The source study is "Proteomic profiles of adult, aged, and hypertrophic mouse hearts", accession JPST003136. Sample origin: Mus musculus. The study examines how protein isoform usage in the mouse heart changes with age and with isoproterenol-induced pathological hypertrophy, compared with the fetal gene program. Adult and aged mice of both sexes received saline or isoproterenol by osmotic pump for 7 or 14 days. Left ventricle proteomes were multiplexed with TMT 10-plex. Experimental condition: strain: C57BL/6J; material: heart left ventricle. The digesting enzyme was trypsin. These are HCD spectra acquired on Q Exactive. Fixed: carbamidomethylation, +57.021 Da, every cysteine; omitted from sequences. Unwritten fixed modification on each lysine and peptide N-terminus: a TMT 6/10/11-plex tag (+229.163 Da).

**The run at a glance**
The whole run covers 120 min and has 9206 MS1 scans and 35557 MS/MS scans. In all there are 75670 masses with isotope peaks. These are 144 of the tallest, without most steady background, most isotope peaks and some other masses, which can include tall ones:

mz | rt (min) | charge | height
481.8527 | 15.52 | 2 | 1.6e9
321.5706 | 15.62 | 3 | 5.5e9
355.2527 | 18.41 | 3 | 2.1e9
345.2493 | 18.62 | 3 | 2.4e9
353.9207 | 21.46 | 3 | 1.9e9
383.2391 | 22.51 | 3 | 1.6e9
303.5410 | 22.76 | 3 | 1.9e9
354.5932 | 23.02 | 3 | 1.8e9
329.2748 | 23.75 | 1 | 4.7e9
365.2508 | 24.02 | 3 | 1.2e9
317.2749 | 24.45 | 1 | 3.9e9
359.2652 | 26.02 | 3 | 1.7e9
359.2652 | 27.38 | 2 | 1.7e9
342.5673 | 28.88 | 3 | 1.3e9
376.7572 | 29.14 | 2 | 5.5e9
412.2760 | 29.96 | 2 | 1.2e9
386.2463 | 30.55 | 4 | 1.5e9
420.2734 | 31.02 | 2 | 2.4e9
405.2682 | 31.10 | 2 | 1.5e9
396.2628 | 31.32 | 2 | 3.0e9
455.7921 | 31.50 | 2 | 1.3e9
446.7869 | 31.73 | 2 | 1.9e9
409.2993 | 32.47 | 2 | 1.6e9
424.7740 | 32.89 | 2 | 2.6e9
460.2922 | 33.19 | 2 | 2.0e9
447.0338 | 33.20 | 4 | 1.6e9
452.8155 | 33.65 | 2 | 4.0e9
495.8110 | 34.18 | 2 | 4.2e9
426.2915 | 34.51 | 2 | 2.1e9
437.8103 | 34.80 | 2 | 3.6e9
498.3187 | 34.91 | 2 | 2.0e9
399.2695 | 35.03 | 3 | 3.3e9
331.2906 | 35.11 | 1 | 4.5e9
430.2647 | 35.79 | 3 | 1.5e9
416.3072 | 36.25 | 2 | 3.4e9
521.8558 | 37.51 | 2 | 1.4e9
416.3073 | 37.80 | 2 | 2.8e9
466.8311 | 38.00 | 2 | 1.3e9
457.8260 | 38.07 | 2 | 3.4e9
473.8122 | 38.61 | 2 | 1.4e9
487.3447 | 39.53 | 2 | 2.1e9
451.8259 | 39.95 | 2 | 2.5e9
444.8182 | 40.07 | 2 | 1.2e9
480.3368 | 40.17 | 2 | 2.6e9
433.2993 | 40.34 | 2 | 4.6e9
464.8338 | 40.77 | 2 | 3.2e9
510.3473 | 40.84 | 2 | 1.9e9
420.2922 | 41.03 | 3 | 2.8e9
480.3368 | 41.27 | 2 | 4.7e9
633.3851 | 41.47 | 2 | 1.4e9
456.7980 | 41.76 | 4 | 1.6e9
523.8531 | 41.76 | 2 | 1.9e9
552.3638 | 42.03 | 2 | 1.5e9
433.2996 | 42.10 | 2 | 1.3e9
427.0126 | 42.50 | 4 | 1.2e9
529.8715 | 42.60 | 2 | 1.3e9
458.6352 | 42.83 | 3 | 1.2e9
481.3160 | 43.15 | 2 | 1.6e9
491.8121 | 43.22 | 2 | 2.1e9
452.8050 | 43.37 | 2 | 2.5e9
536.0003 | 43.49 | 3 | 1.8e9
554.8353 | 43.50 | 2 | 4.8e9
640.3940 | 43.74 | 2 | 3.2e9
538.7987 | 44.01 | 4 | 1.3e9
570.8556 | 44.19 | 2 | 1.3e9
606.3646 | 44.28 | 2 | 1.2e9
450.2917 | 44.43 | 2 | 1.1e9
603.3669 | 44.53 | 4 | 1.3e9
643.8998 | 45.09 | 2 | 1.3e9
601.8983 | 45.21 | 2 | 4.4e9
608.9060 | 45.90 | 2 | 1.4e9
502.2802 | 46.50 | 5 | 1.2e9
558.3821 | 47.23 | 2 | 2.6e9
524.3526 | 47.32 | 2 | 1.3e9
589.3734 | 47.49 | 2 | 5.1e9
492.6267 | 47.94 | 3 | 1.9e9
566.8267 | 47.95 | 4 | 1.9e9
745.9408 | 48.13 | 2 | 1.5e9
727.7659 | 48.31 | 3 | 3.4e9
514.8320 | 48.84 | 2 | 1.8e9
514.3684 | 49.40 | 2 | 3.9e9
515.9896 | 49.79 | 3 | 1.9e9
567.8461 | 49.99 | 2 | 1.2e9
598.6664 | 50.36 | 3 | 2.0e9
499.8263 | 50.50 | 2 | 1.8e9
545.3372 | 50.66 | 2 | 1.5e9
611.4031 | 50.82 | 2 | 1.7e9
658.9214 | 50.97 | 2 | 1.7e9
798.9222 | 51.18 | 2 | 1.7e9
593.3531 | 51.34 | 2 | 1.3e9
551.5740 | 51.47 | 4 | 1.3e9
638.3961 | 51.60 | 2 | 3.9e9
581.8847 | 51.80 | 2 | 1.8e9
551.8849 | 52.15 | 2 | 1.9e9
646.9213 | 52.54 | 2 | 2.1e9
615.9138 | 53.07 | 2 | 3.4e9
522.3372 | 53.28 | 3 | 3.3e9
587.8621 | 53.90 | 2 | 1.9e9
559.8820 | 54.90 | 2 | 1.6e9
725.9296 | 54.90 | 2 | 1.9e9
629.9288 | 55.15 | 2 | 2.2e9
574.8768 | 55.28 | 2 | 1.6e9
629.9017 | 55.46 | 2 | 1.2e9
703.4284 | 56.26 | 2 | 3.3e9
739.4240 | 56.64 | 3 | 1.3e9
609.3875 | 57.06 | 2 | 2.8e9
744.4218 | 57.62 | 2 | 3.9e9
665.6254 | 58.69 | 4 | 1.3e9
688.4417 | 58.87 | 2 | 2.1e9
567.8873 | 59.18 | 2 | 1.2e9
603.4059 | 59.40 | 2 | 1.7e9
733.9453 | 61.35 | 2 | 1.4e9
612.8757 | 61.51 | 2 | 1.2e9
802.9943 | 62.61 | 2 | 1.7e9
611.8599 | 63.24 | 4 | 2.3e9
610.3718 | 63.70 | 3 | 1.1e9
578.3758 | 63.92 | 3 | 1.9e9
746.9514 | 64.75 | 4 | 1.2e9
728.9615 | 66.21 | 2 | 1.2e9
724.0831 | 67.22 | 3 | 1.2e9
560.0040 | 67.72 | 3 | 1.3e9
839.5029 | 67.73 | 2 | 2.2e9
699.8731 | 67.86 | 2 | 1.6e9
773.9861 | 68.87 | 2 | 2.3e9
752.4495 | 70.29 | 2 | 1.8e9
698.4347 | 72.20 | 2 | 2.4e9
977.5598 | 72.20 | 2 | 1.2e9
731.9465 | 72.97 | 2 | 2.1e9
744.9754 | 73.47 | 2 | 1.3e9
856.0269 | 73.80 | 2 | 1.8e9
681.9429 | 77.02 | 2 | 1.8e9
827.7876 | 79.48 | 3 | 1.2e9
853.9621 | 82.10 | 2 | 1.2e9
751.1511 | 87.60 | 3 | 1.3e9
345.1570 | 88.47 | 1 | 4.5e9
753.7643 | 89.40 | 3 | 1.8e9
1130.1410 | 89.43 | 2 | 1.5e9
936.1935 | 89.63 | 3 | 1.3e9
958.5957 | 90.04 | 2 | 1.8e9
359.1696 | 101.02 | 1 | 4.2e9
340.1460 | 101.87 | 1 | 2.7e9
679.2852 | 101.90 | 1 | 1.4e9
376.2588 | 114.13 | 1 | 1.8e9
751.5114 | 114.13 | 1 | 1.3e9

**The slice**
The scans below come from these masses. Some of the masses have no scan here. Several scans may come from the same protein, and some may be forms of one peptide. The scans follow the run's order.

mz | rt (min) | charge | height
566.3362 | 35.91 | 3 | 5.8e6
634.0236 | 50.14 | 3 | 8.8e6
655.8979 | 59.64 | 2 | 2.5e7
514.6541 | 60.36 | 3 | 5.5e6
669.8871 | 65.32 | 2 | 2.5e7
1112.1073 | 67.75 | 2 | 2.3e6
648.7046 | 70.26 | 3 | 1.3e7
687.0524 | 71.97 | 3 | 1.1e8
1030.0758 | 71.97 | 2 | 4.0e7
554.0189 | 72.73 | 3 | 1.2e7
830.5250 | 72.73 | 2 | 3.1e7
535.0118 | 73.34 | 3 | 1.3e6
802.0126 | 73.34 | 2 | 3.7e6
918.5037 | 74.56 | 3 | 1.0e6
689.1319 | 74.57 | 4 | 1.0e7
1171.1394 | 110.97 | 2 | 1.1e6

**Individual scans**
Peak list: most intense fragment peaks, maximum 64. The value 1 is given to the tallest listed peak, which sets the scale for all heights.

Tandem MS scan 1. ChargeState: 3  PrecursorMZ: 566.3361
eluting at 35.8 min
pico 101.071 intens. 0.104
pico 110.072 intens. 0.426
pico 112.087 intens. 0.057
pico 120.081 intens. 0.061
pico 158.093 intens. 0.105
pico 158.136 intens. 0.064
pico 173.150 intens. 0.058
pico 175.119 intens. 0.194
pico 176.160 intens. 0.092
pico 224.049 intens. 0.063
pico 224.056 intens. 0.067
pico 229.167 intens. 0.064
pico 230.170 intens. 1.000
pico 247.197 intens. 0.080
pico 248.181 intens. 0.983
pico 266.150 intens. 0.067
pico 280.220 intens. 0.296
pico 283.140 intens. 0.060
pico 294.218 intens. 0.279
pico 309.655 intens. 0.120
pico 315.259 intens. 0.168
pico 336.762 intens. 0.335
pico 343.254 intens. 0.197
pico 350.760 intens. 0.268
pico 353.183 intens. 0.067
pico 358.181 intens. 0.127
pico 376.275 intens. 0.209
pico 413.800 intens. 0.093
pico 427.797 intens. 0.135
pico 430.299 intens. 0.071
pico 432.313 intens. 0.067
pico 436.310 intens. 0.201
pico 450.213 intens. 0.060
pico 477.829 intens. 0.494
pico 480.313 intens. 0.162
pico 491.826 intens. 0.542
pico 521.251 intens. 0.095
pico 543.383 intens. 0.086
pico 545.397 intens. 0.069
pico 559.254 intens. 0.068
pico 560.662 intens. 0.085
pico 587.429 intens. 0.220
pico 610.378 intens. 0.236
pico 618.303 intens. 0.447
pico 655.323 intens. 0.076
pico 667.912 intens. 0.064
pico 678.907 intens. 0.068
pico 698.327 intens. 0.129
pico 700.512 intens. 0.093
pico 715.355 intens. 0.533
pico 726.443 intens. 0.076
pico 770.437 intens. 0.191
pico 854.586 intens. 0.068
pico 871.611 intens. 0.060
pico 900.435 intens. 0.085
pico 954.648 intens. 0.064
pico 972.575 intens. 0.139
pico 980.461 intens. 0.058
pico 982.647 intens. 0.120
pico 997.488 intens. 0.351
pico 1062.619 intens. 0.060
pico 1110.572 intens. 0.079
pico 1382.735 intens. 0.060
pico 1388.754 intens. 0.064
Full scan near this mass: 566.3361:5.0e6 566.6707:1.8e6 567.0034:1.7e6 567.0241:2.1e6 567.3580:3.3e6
Interpreted peaks:
| m/z | ion |
|---|---|
| 175.119 | y1 |
| 450.213 | y4 |
| 521.251 | y5 |
| 618.303 | y6 |
| 309.655 | y6++ |
| 715.355 | y7 |
| 358.181 | y7++ |
| 900.435 | y9 |
| 997.488 | y10 |
| 1110.572 | y11 |
| 587.429 | b1 |
| 294.218 | b1++ |
| 700.512 | b2 |
| 350.760 | b2++ |
| 854.586 | b4 |
| 427.797 | b4++ |
| 982.647 | b5 |
| 491.826 | b5++ |
| 667.912 | b9++ |
| 158.093 | y1-NH3 |
| 698.327 | y7-NH3 |
| 980.461 | y10-NH3 |
| 954.648 | a5 |
| 560.662 | precursor-NH3+++ |
| 266.150 | int(PPA) |
| 283.140 | int(PGQ) |
| 353.183 | int(PPAS) |
| 101.071 | imm(Q) |
| 112.087 | imm(R-NH3) |
| 230.170 | whole tag |
Interpretation: KLPGQPPASMGR
Conf.: near certain, 99%
Source protein: Rab GDP dissociation inhibitor beta (Gdi2, Q61598)

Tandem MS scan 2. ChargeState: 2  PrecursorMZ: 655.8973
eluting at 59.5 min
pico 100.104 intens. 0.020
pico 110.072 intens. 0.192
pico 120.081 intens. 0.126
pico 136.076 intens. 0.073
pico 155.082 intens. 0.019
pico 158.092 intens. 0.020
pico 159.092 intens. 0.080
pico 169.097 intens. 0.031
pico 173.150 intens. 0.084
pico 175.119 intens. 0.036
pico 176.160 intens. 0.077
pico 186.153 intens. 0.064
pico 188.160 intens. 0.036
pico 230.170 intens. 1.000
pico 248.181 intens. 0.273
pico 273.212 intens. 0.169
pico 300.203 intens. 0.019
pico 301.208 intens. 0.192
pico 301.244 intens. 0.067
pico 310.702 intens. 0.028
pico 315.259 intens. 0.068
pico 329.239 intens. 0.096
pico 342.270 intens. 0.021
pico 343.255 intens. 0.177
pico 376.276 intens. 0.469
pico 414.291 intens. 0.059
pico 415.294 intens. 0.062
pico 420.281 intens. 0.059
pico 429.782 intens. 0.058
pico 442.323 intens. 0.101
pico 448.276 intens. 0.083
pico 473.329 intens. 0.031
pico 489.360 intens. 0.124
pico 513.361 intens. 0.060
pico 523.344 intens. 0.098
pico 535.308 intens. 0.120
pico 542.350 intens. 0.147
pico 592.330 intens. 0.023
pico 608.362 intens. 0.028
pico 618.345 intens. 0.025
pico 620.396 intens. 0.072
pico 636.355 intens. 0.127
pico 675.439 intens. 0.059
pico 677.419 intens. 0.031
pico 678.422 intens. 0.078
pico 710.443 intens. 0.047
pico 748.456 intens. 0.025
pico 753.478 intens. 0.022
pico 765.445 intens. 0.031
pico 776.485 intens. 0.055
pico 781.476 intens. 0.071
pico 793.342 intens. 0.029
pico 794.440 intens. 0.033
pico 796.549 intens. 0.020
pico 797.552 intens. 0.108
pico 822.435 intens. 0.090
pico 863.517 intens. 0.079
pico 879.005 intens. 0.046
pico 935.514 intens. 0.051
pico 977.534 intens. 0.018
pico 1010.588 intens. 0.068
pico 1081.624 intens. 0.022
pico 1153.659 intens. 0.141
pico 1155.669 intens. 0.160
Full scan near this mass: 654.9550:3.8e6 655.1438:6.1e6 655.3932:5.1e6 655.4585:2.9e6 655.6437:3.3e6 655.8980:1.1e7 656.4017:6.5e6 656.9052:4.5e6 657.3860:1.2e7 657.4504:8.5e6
Interpreted peaks:
| m/z | ion |
|---|---|
| 376.276 | y1 |
| 489.360 | y2 |
| 675.439 | y3 |
| 776.485 | y4 |
| 863.517 | y5 |
| 1010.588 | y6 |
| 301.208 | b1 |
| 448.276 | b2 |
| 535.308 | b3 |
| 636.355 | b4 |
| 822.435 | b5 |
| 935.514 | b6 |
| 618.345 | b4-H2O |
| 273.212 | a1 |
| 420.281 | a2 |
| 608.362 | a4 |
| 794.440 | a5 |
| 120.081 | imm(F) |
| 159.092 | imm(W) |
| 230.170 | whole tag |
Interpretation: AFSTWLK
Conf.: near certain, 99%
Source protein: Moesin (Msn, P26041)

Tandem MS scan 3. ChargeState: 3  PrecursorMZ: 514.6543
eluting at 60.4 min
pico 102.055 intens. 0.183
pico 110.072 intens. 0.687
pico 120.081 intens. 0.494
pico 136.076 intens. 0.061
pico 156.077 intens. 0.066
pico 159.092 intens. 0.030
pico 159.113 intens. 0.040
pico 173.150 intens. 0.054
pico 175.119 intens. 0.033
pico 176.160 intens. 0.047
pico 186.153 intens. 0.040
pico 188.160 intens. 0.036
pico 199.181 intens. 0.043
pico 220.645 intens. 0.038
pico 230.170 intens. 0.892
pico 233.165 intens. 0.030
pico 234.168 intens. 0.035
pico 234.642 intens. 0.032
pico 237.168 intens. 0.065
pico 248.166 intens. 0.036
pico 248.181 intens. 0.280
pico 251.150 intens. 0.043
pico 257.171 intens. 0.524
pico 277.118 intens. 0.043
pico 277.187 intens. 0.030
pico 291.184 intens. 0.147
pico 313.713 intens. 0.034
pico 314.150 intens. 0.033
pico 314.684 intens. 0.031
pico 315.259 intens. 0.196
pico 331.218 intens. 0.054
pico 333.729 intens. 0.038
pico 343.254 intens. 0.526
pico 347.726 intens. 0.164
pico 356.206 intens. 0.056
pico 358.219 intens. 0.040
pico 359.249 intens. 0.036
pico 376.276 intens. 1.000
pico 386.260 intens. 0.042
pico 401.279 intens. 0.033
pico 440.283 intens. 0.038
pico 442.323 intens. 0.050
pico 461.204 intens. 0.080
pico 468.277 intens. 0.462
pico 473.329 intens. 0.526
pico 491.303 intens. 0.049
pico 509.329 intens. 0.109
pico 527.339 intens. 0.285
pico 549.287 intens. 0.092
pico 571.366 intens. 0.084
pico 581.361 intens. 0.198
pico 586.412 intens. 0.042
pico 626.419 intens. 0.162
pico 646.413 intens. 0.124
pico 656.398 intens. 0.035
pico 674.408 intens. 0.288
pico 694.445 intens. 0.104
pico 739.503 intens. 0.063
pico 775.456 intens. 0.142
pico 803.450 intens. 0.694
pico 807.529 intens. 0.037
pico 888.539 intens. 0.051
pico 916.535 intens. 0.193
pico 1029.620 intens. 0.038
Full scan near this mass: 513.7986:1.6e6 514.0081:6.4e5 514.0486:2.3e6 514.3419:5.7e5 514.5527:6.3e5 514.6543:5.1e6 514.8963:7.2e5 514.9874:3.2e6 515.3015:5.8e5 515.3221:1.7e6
Interpreted peaks:
| m/z | ion |
|---|---|
| 376.276 | y1 |
| 257.171 | y2++ |
| 626.419 | y3 |
| 313.713 | y3++ |
| 739.503 | y4 |
| 343.254 | b1 |
| 527.339 | b3 |
| 674.408 | b4 |
| 803.450 | b5 |
| 916.535 | b6 |
| 1029.620 | b7 |
| 359.249 | y1-NH3 |
| 509.329 | b3-H2O |
| 656.398 | b4-H2O |
| 315.259 | a1 |
| 646.413 | a4 |
| 775.456 | a5 |
| 888.539 | a6 |
| 251.150 | int(LH) |
| 277.118 | int(FE) |
| 461.204 | int(PSFE) |
| 102.055 | imm(E) |
| 110.072 | imm(H) |
| 120.081 | imm(F) |
| 230.170 | whole tag |
Interpretation: LPSFELLHK
Conf.: near certain, 99%
Source protein: DNA damage-binding protein 1 (Ddb1, Q3U1J4)
Probable second peptide in the scan: THILLFLPK/3 at m/z 514.01, with b2 468.277, y2 473.329, b3 581.361, y3 586.412, b4 694.445, b5 807.529

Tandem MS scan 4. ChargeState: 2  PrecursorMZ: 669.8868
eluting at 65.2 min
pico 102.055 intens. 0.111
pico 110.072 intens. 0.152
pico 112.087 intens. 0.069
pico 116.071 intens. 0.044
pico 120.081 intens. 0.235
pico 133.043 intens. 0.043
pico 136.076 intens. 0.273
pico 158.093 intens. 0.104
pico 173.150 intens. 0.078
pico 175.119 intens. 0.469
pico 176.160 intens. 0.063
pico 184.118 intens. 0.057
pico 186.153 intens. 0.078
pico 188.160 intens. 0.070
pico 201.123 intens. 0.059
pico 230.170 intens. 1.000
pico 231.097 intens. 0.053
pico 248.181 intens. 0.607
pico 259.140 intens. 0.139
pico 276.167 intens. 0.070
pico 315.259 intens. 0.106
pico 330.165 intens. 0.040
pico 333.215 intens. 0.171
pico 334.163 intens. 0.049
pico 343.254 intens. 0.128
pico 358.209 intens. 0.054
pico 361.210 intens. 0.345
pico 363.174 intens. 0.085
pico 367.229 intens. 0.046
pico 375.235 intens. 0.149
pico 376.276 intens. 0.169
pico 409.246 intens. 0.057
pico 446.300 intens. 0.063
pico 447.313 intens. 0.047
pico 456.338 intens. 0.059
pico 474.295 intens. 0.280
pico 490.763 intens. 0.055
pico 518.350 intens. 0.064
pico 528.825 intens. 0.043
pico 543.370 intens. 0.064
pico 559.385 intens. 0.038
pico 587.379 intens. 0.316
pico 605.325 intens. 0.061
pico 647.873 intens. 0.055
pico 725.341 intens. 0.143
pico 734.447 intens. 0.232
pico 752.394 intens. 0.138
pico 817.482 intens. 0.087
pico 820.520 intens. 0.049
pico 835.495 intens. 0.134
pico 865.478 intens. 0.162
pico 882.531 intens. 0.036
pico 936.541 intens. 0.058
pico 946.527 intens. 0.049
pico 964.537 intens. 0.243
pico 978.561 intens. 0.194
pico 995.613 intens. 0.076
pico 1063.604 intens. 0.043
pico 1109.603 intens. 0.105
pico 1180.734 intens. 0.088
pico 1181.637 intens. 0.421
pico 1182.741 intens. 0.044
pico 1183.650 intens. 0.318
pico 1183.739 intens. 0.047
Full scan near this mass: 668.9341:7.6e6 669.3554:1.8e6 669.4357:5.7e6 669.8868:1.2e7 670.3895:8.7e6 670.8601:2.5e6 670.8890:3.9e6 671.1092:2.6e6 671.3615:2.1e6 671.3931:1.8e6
Interpreted peaks:
| m/z | ion |
|---|---|
| 175.119 | y1 |
| 276.167 | y2 |
| 375.235 | y3 |
| 605.325 | y5 |
| 752.394 | y6 |
| 865.478 | y7 |
| 978.561 | y8 |
| 361.210 | b1 |
| 474.295 | b2 |
| 587.379 | b3 |
| 734.447 | b4 |
| 835.495 | b5 |
| 964.537 | b6 |
| 1063.604 | b7 |
| 158.093 | y1-NH3 |
| 259.140 | y2-NH3 |
| 358.209 | y3-NH3 |
| 817.482 | b5-H2O |
| 946.527 | b6-H2O |
| 333.215 | a1 |
| 446.300 | a2 |
| 559.385 | a3 |
| 936.541 | a6 |
| 201.123 | int(VT) |
| 231.097 | int(TE) |
| 330.165 | int(TEV) |
| 102.055 | imm(E) |
| 112.087 | imm(R-NH3) |
| 120.081 | imm(F) |
| 230.170 | whole tag |
Interpretation: MLLFTEVTR
Conf.: near certain, 99%
Source protein: Rab GDP dissociation inhibitor beta (Gdi2, Q61598)

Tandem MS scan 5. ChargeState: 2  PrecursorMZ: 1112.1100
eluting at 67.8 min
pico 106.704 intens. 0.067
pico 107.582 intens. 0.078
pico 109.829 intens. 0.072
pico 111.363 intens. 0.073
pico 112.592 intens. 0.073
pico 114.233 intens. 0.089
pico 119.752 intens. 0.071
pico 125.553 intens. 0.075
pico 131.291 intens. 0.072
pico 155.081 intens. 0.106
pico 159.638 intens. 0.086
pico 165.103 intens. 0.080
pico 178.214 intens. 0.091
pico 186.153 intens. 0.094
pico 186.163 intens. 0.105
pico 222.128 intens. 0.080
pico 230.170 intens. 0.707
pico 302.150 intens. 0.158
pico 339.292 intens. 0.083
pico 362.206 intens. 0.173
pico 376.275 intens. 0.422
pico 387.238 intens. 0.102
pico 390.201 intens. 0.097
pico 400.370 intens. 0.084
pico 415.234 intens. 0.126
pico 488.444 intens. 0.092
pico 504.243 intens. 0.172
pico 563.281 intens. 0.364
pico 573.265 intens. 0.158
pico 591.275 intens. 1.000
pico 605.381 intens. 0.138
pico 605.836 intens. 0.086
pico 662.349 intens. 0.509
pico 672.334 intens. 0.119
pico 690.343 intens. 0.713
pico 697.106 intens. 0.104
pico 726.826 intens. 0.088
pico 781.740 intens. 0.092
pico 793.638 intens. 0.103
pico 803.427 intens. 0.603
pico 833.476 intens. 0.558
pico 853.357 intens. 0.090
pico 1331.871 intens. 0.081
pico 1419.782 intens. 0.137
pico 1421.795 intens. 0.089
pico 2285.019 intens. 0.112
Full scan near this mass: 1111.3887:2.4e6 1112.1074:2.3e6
Interpreted peaks:
| m/z | ion |
|---|---|
| 376.275 | y1 |
| 605.381 | y3 |
| 833.476 | y5 |
| 1419.782 | y11 |
| 390.201 | b1 |
| 504.243 | b2 |
| 591.275 | b3 |
| 690.343 | b4 |
| 803.427 | b5 |
| 573.265 | b3-H2O |
| 672.334 | b4-H2O |
| 362.206 | a1 |
| 563.281 | a3 |
| 662.349 | a4 |
| 155.081 | int(PG) |
| 302.150 | int(PGF) |
| 415.234 | int(LPGF) |
| 230.170 | whole tag |
Interpretation: CNSVLPGFIATPMTQK as its M+1 isotope
Conf.: near certain, 99%
Source protein: (3R)-3-hydroxyacyl-CoA dehydrogenase (Hsd17b8, P50171)

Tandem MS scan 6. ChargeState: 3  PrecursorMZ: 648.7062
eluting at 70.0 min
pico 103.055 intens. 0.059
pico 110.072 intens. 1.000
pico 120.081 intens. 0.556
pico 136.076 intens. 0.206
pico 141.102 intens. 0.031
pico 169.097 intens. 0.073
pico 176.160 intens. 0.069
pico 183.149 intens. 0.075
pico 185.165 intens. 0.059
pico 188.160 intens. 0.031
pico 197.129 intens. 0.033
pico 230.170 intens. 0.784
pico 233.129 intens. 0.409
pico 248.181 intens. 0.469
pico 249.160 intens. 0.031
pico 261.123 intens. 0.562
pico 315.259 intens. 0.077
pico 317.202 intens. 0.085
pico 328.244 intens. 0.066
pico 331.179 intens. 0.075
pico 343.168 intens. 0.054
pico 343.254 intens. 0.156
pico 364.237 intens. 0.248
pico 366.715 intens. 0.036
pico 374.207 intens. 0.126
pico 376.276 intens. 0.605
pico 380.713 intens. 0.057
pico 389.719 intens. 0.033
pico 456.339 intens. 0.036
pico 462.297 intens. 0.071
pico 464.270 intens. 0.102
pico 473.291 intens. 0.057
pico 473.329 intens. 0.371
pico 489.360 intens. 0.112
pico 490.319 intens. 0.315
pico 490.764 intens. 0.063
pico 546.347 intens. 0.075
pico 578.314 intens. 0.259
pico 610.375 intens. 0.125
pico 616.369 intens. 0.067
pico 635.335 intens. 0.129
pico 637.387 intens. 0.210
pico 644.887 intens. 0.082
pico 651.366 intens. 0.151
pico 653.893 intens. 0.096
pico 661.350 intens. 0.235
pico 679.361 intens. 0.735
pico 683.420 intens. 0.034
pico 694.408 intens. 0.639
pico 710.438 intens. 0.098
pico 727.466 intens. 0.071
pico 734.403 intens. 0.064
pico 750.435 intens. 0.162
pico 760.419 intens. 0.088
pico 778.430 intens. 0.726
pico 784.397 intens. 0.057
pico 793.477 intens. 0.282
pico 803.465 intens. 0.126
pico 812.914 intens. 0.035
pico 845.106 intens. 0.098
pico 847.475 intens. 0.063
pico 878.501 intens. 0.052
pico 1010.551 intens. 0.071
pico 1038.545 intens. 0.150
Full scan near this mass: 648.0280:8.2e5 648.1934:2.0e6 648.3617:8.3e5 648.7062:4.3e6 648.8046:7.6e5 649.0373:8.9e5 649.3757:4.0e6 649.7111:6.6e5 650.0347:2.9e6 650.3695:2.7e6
Interpreted peaks:
| m/z | ion |
|---|---|
| 376.276 | y1 |
| 490.319 | y2 |
| 637.387 | y3 |
| 694.408 | y4 |
| 793.477 | y5 |
| 317.202 | b1 |
| 464.270 | b2 |
| 578.314 | b3 |
| 679.361 | b4 |
| 778.430 | b5 |
| 1038.545 | b7 |
| 473.291 | y2-NH3 |
| 661.350 | b4-H2O |
| 760.419 | b5-H2O |
| 651.366 | a4 |
| 750.435 | a5 |
| 1010.551 | a7 |
| 197.129 | int(VP) |
| 233.129 | int(PY-CO) |
| 261.123 | int(PY) |
| 374.207 | int(PYI) |
| 120.081 | imm(F) |
| 136.076 | imm(Y) |
| 230.170 | whole tag |
Interpretation: SFNTVPYIVGFNK
Conf.: near certain, 99%
Source protein: Carboxylesterase 1C (Ces1c, P23953)

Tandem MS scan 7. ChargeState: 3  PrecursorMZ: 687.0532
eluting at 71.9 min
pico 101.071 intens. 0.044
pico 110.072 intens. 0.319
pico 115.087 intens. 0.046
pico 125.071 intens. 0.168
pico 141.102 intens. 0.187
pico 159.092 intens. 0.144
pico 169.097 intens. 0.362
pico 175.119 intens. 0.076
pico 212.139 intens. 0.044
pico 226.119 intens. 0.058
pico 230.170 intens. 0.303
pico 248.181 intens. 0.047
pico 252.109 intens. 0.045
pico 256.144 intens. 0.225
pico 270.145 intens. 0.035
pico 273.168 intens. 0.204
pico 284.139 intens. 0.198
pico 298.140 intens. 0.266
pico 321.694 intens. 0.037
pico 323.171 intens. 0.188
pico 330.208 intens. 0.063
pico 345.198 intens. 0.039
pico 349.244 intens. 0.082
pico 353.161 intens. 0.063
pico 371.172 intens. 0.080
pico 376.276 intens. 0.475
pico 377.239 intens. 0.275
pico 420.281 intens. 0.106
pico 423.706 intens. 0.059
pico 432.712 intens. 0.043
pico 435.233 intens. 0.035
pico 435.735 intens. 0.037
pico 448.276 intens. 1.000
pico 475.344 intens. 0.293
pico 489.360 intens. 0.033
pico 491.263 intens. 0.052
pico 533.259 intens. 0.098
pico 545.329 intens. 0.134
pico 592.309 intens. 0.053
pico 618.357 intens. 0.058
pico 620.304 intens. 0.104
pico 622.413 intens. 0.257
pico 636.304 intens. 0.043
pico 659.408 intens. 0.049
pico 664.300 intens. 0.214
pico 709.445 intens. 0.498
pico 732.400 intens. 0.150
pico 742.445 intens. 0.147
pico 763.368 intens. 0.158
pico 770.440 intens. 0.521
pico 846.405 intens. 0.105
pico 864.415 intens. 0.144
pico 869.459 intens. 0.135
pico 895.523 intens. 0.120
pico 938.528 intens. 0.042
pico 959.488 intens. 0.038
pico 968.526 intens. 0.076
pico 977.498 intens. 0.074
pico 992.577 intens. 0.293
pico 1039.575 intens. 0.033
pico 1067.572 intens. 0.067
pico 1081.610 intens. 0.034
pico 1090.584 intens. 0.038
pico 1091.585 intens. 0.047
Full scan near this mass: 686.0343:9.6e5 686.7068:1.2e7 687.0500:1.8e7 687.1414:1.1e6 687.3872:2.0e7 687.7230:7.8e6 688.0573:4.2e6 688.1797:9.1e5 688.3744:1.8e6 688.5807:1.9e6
Interpreted peaks:
| m/z | ion |
|---|---|
| 376.276 | y1 |
| 475.344 | y2 |
| 622.413 | y3 |
| 709.445 | y4 |
| 895.523 | y5 |
| 992.577 | y6 |
| 377.239 | b1 |
| 448.276 | b2 |
| 545.329 | b3 |
| 770.440 | b5 |
| 938.528 | b7 |
| 1067.572 | b8 |
| 349.244 | a1 |
| 420.281 | a2 |
| 742.445 | a5 |
| 1039.575 | a8 |
| 141.102 | int(AP-CO) |
| 169.097 | int(AP) |
| 226.119 | int(PQ) |
| 256.144 | int(PW-CO) |
| 284.139 | int(PW) |
| 298.140 | int(PAE) |
| 323.171 | int(PPQ) |
| 353.161 | int(PWS-H2O) |
| 371.172 | int(PWS) |
| 491.263 | int(PPQPA) |
| 620.304 | int(PPQPAE) |
| 101.071 | imm(Q) |
| 159.092 | imm(W) |
| 230.170 | whole tag |
Interpretation: FAPPQPAEPWSFVK
Conf.: near certain, 99%
Source protein: Carboxylesterase 1C (Ces1c, P23953) (or a close relative)
Probable second peptide in the scan: DMGMVTILVHNTASALR/3 at m/z 686.70, with y1 175.119, b3 533.259, y6 618.357, b4 664.300, y7 732.400, b5 763.368, b6 864.415, y8 869.459, y9 968.526, b7 977.498, y10 1081.610, b8 1090.584

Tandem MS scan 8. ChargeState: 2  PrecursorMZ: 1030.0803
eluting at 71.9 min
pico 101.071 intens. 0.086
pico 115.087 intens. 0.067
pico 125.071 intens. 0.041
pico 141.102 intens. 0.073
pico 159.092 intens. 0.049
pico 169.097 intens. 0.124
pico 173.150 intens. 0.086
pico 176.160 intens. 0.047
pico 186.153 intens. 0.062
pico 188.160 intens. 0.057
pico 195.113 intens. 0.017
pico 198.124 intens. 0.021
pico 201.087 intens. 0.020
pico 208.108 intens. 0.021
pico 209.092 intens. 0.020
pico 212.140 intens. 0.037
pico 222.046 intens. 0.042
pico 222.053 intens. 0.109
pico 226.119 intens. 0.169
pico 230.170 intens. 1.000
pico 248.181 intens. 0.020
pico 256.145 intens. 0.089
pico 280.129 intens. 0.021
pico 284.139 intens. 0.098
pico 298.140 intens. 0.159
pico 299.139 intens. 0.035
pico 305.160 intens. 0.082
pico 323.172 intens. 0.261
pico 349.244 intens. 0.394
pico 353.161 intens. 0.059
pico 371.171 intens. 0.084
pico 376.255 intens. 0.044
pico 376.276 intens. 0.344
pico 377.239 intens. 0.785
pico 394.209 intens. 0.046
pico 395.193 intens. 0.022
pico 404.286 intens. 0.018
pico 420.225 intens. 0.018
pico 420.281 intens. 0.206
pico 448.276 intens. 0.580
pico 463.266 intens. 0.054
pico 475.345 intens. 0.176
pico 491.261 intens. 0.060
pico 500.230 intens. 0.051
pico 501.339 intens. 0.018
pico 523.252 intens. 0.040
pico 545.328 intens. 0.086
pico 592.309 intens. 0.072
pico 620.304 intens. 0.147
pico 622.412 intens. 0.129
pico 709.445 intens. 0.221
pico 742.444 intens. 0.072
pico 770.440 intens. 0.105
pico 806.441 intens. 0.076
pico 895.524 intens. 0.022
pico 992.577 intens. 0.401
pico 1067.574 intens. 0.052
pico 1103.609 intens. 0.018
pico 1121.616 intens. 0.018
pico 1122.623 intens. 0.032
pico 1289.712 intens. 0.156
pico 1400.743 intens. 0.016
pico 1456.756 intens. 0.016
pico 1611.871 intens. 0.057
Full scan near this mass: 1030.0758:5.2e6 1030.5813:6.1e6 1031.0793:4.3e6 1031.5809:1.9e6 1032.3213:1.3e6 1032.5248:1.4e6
Same neutral mass as scan 7, at another charge and at about the same time. Shared peaks include that scan's b5, b8, y1, y2, y3, y4, y5 and y6.
Interpreted peaks:
| m/z | ion |
|---|---|
| 376.276 | y1 |
| 475.345 | y2 |
| 622.412 | y3 |
| 709.445 | y4 |
| 895.524 | y5 |
| 992.577 | y6 |
| 1121.616 | y7 |
| 1289.712 | y9 |
| 1611.871 | y12 |
| 806.441 | y12++ |
| 377.239 | b1 |
| 448.276 | b2 |
| 545.328 | b3 |
| 770.440 | b5 |
| 1067.574 | b8 |
| 1103.609 | y7-H2O |
| 1400.743 | y10-NH3 |
| 349.244 | a1 |
| 420.281 | a2 |
| 742.444 | a5 |
| 141.102 | int(AP-CO) |
| 169.097 | int(AP) |
| 195.113 | int(PP) |
| 198.124 | int(PQ-CO) |
| 201.087 | int(AE) |
| 226.119 | int(PQ) |
| 256.145 | int(PW-CO) |
| 280.129 | int(PAE-H2O) |
| 284.139 | int(PW) |
| 298.140 | int(PAE) |
| 323.172 | int(PPQ) |
| 353.161 | int(PWS-H2O) |
| 371.171 | int(PWS) |
| 394.209 | int(APPQ) |
| 395.193 | int(PAEP) |
| 420.225 | int(PPQP) |
| 491.261 | int(PPQPA) |
| 523.252 | int(PQPAE) |
| 620.304 | int(PPQPAE) |
| 101.071 | imm(Q) |
| 159.092 | imm(W) |
| 230.170 | whole tag |
Interpretation: FAPPQPAEPWSFVK
Conf.: near certain, 99%
Source protein: Carboxylesterase 1C (Ces1c, P23953) (or a close relative)

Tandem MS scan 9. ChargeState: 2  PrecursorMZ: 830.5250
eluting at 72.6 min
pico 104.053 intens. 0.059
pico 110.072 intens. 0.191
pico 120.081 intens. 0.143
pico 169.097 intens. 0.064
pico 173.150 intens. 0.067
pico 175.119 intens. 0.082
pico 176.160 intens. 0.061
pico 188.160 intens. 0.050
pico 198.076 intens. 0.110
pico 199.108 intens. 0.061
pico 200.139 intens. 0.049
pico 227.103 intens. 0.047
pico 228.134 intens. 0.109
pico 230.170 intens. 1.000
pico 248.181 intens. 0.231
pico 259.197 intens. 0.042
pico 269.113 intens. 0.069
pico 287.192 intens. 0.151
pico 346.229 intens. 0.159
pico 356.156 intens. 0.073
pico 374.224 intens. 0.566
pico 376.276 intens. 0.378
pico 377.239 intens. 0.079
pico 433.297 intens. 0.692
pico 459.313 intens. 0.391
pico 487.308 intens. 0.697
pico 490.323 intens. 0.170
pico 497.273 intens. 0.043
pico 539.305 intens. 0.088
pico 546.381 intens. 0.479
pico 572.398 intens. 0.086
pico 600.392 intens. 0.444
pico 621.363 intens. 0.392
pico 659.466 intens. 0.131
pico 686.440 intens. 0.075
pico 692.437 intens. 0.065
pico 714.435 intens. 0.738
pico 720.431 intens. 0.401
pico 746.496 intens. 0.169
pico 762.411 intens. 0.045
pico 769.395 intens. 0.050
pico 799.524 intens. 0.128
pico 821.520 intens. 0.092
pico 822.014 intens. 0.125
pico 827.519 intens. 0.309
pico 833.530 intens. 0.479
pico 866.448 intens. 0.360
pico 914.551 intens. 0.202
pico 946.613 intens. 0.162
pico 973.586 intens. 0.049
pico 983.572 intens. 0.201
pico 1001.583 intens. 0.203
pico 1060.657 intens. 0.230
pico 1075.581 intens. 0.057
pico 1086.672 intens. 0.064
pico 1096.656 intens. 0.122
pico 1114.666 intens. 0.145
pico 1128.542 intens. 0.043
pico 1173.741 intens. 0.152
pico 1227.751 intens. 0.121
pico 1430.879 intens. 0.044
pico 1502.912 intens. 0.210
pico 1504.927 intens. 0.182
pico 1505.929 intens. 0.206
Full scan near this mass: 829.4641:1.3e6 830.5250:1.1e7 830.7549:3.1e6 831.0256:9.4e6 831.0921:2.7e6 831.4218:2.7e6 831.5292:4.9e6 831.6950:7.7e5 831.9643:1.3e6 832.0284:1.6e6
Interpreted peaks:
| m/z | ion |
|---|---|
| 376.276 | y1 |
| 433.297 | y2 |
| 546.381 | y3 |
| 659.466 | y4 |
| 746.496 | y5 |
| 833.530 | y6 |
| 946.613 | y7 |
| 1060.657 | y8 |
| 1173.741 | y9 |
| 287.192 | b1 |
| 374.224 | b2 |
| 487.308 | b3 |
| 600.392 | b4 |
| 714.435 | b5 |
| 827.519 | b6 |
| 914.551 | b7 |
| 1001.583 | b8 |
| 1114.666 | b9 |
| 1227.751 | b10 |
| 983.572 | b8-H2O |
| 1096.656 | b9-H2O |
| 259.197 | a1 |
| 346.229 | a2 |
| 459.313 | a3 |
| 572.398 | a4 |
| 686.440 | a5 |
| 799.524 | a6 |
| 973.586 | a8 |
| 1086.672 | a9 |
| 821.520 | precursor-H2O++ |
| 822.014 | precursor-NH3++ |
| 200.139 | int(IN-CO) |
| 228.134 | int(IN) |
| 230.170 | whole tag |
Interpretation: GSIINISSIIGK
Conf.: near certain, 99%
Source protein: (3R)-3-hydroxyacyl-CoA dehydrogenase (Hsd17b8, P50171)

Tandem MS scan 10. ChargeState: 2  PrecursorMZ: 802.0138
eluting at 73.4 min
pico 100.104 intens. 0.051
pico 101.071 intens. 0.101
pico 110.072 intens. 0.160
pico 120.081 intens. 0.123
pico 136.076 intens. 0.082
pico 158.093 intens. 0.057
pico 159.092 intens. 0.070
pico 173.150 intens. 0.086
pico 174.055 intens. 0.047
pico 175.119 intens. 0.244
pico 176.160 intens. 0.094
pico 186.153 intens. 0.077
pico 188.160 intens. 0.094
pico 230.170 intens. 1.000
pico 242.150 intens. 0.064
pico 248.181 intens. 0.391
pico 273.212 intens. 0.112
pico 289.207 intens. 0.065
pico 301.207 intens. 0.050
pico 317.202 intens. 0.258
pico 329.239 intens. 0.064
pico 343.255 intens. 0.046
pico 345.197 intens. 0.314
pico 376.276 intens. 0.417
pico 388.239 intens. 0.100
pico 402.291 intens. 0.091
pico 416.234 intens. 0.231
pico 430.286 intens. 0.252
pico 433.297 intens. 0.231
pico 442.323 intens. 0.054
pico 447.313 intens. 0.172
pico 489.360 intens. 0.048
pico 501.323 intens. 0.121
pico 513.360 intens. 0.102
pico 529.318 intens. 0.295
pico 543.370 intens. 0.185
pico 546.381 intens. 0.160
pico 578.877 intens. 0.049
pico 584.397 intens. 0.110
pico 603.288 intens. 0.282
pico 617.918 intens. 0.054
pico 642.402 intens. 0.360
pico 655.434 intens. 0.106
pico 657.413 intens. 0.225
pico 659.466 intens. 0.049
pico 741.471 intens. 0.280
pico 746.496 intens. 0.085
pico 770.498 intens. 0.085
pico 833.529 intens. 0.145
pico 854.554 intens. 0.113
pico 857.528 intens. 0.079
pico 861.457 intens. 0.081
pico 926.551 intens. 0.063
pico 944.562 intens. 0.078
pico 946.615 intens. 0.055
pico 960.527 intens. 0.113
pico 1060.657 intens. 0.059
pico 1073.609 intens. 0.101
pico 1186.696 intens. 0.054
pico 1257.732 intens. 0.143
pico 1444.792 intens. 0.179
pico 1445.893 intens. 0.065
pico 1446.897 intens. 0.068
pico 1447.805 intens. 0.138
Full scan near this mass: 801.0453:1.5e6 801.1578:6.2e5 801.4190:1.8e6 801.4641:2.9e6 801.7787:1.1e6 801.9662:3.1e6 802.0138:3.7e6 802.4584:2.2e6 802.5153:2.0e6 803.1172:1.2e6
Against scan 9, the neutral mass is about 57.02 Da lighter. The peaks in common include that scan's y1, y2, y3, y4, y5, y6, y7 and y8. Moved by the same mass: that scan's b2 to 317.202 (b1 here), b3 to 430.286 (b2 here), b4 to 543.370 (b3 here), b5 to 657.413 (b4 here), b6 to 770.498 (b5 here).
Interpreted peaks:
| m/z | ion |
|---|---|
| 376.276 | y1 |
| 433.297 | y2 |
| 546.381 | y3 |
| 659.466 | y4 |
| 746.496 | y5 |
| 833.529 | y6 |
| 946.615 | y7 |
| 1060.657 | y8 |
| 317.202 | b1 |
| 430.286 | b2 |
| 543.370 | b3 |
| 657.413 | b4 |
| 770.498 | b5 |
| 857.528 | b6 |
| 944.562 | b7 |
| 926.551 | b7-H2O |
| 289.207 | a1 |
| 402.291 | a2 |
| 230.170 | whole tag |
Interpretation: SIINISSIIGK
Conf.: near certain, 99%
Source protein: (3R)-3-hydroxyacyl-CoA dehydrogenase (Hsd17b8, P50171)

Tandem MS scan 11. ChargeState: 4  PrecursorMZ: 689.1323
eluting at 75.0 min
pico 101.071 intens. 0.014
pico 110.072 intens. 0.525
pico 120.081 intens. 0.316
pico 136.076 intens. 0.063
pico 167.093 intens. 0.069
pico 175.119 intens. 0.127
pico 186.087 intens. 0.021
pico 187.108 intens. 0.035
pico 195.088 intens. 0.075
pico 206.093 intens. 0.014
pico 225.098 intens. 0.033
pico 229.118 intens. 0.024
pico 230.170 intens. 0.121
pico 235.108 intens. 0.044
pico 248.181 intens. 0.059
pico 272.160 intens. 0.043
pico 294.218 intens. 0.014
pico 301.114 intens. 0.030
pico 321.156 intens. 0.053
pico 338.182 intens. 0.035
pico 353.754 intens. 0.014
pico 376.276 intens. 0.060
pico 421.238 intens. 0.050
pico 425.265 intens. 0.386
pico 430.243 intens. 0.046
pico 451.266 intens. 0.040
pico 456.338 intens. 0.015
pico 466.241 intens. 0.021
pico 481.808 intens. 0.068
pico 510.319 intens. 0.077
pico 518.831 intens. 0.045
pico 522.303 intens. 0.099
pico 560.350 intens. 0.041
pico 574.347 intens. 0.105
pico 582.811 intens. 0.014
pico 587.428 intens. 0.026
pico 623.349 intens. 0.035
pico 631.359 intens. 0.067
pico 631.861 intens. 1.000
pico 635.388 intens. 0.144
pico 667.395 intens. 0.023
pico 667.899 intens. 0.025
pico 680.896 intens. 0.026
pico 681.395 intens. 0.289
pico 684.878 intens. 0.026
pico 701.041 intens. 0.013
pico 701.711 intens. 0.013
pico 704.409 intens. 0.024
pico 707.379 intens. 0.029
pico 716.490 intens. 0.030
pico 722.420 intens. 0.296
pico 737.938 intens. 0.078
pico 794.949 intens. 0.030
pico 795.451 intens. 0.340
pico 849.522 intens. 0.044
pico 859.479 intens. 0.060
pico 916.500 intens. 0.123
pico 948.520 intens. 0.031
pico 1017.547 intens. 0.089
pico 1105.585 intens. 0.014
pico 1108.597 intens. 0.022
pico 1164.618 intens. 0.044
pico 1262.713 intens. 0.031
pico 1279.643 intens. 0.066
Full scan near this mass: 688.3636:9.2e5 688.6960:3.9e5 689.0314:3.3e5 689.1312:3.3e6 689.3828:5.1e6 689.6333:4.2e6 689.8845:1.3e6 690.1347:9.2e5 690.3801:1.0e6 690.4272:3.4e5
Interpreted peaks:
| m/z | ion |
|---|---|
| 175.119 | y1 |
| 338.182 | y2 |
| 451.266 | y3 |
| 522.303 | y4 |
| 635.388 | y5 |
| 722.420 | y6 |
| 859.479 | y7 |
| 430.243 | y7++ |
| 916.500 | y8 |
| 1017.547 | y9 |
| 1164.618 | y10 |
| 582.811 | y10++ |
| 1279.643 | y11 |
| 587.428 | b1 |
| 294.218 | b1++ |
| 849.522 | b3 |
| 425.265 | b3++ |
| 481.808 | b4++ |
| 510.319 | b5++ |
| 574.347 | b6++ |
| 1262.713 | b7 |
| 631.861 | b7++ |
| 681.395 | b8++ |
| 737.938 | b9++ |
| 795.451 | b10++ |
| 321.156 | y2-NH3 |
| 704.409 | y6-H2O |
| 421.238 | y7-H2O++ |
| 716.490 | b2-H2O |
| 623.349 | b7-NH3++ |
| 684.878 | precursor-NH3++++ |
| 167.093 | int(GH-CO) |
| 186.087 | int(GQ) |
| 195.088 | int(GH) |
| 225.098 | int(HS) |
| 229.118 | int(DL) |
| 272.160 | int(SLA) |
| 301.114 | int(GQD) |
| 101.071 | imm(Q) |
| 110.072 | imm(H) |
| 120.081 | imm(F) |
| 136.076 | imm(Y) |
| 230.170 | whole tag |
Interpretation: KFDLGQDVIDFTGHSLALYR
Conf.: near certain, 99%
Source protein: Rab GDP dissociation inhibitor beta (Gdi2, Q61598)

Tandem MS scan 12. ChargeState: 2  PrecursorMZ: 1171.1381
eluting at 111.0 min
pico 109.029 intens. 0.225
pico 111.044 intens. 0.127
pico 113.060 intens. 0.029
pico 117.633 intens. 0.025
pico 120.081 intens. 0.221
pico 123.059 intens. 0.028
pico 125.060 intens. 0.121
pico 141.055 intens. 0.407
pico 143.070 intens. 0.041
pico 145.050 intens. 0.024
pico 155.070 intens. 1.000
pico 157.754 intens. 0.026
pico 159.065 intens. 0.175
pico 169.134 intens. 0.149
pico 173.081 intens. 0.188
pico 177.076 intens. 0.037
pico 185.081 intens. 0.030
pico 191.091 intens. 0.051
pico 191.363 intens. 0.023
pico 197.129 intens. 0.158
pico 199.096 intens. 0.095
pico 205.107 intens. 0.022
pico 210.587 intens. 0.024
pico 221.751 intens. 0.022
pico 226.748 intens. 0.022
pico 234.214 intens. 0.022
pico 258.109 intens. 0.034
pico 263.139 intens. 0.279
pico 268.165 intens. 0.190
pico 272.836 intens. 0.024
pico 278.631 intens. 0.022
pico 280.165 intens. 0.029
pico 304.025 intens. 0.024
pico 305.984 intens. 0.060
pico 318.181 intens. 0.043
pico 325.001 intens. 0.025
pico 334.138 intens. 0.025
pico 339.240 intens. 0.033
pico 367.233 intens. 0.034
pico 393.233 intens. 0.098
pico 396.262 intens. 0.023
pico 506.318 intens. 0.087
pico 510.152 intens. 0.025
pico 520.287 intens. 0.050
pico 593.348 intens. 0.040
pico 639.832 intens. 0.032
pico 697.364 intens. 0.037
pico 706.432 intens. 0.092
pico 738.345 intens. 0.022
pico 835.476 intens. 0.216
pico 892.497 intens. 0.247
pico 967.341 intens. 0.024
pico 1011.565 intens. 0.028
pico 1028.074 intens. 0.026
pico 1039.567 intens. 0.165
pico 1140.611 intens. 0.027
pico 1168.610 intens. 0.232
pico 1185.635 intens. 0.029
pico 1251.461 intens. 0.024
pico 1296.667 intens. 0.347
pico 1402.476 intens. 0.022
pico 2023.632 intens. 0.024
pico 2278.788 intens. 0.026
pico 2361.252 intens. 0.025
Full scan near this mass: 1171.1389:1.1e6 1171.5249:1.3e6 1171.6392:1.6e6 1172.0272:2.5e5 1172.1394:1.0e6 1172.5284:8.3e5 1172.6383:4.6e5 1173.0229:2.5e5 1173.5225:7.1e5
Interpreted peaks:
| m/z | ion |
|---|---|
| 263.139 | y2 |
| 393.233 | b1 |
| 506.318 | b2 |
| 593.348 | b3 |
| 706.432 | b4 |
| 835.476 | b5 |
| 892.497 | b6 |
| 1039.567 | b7 |
| 1168.610 | b8 |
| 1296.667 | b9 |
| 1011.565 | a7 |
| 1140.611 | a8 |
| 268.165 | int(PVA) |
| 318.181 | int(AVF) |
| 334.138 | int(EGF) |
| 367.233 | int(PVAV) |
| 120.081 | imm(F) |
Interpretation: YISLEGFEQPVAVFLGVPF
Conf.: near certain, 99%
Source protein: Carboxylesterase 1C (Ces1c, P23953)

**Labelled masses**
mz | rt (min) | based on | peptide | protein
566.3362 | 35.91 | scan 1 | KLPGQPPASMGR | Gdi2
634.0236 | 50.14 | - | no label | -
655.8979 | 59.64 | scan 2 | AFSTWLK | Msn
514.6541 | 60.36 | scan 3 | LPSFELLHK | Ddb1
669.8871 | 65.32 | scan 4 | MLLFTEVTR | Gdi2
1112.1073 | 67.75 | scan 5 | CNSVLPGFIATPMTQK as its M+1 isotope | Hsd17b8
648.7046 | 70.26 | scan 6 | SFNTVPYIVGFNK | Ces1c
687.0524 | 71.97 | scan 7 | FAPPQPAEPWSFVK | Ces1c (or a close relative)
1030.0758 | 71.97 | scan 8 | FAPPQPAEPWSFVK | Ces1c (or a close relative)
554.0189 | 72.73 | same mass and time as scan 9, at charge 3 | GSIINISSIIGK | Hsd17b8
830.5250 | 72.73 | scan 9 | GSIINISSIIGK | Hsd17b8
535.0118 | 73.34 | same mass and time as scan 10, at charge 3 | SIINISSIIGK | Hsd17b8
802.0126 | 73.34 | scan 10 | SIINISSIIGK | Hsd17b8
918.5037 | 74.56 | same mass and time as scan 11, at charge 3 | KFDLGQDVIDFTGHSLALYR | Gdi2
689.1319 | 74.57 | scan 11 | KFDLGQDVIDFTGHSLALYR | Gdi2
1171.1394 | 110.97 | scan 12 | YISLEGFEQPVAVFLGVPF | Ces1c

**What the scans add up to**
- Scans 1, 4 and 11: 3 peptides of Rab GDP dissociation inhibitor beta (Gdi2, Q61598). These scans cover residues 57-68, 90-98 and 174-193 of its 445 residues.
- Scans 5, 9 and 10: 3 peptides of (3R)-3-hydroxyacyl-CoA dehydrogenase (Hsd17b8, P50171). These scans cover residues 147-158 and 192-207 of its 259 residues.
- Scans 6, 7, 8 and 12: 3 peptides of Carboxylesterase 1C (Ces1c, P23953). These scans cover residues 37-55, 65-78 and 328-340 of its 554 residues. 1 of the peptides could also come from a close relative.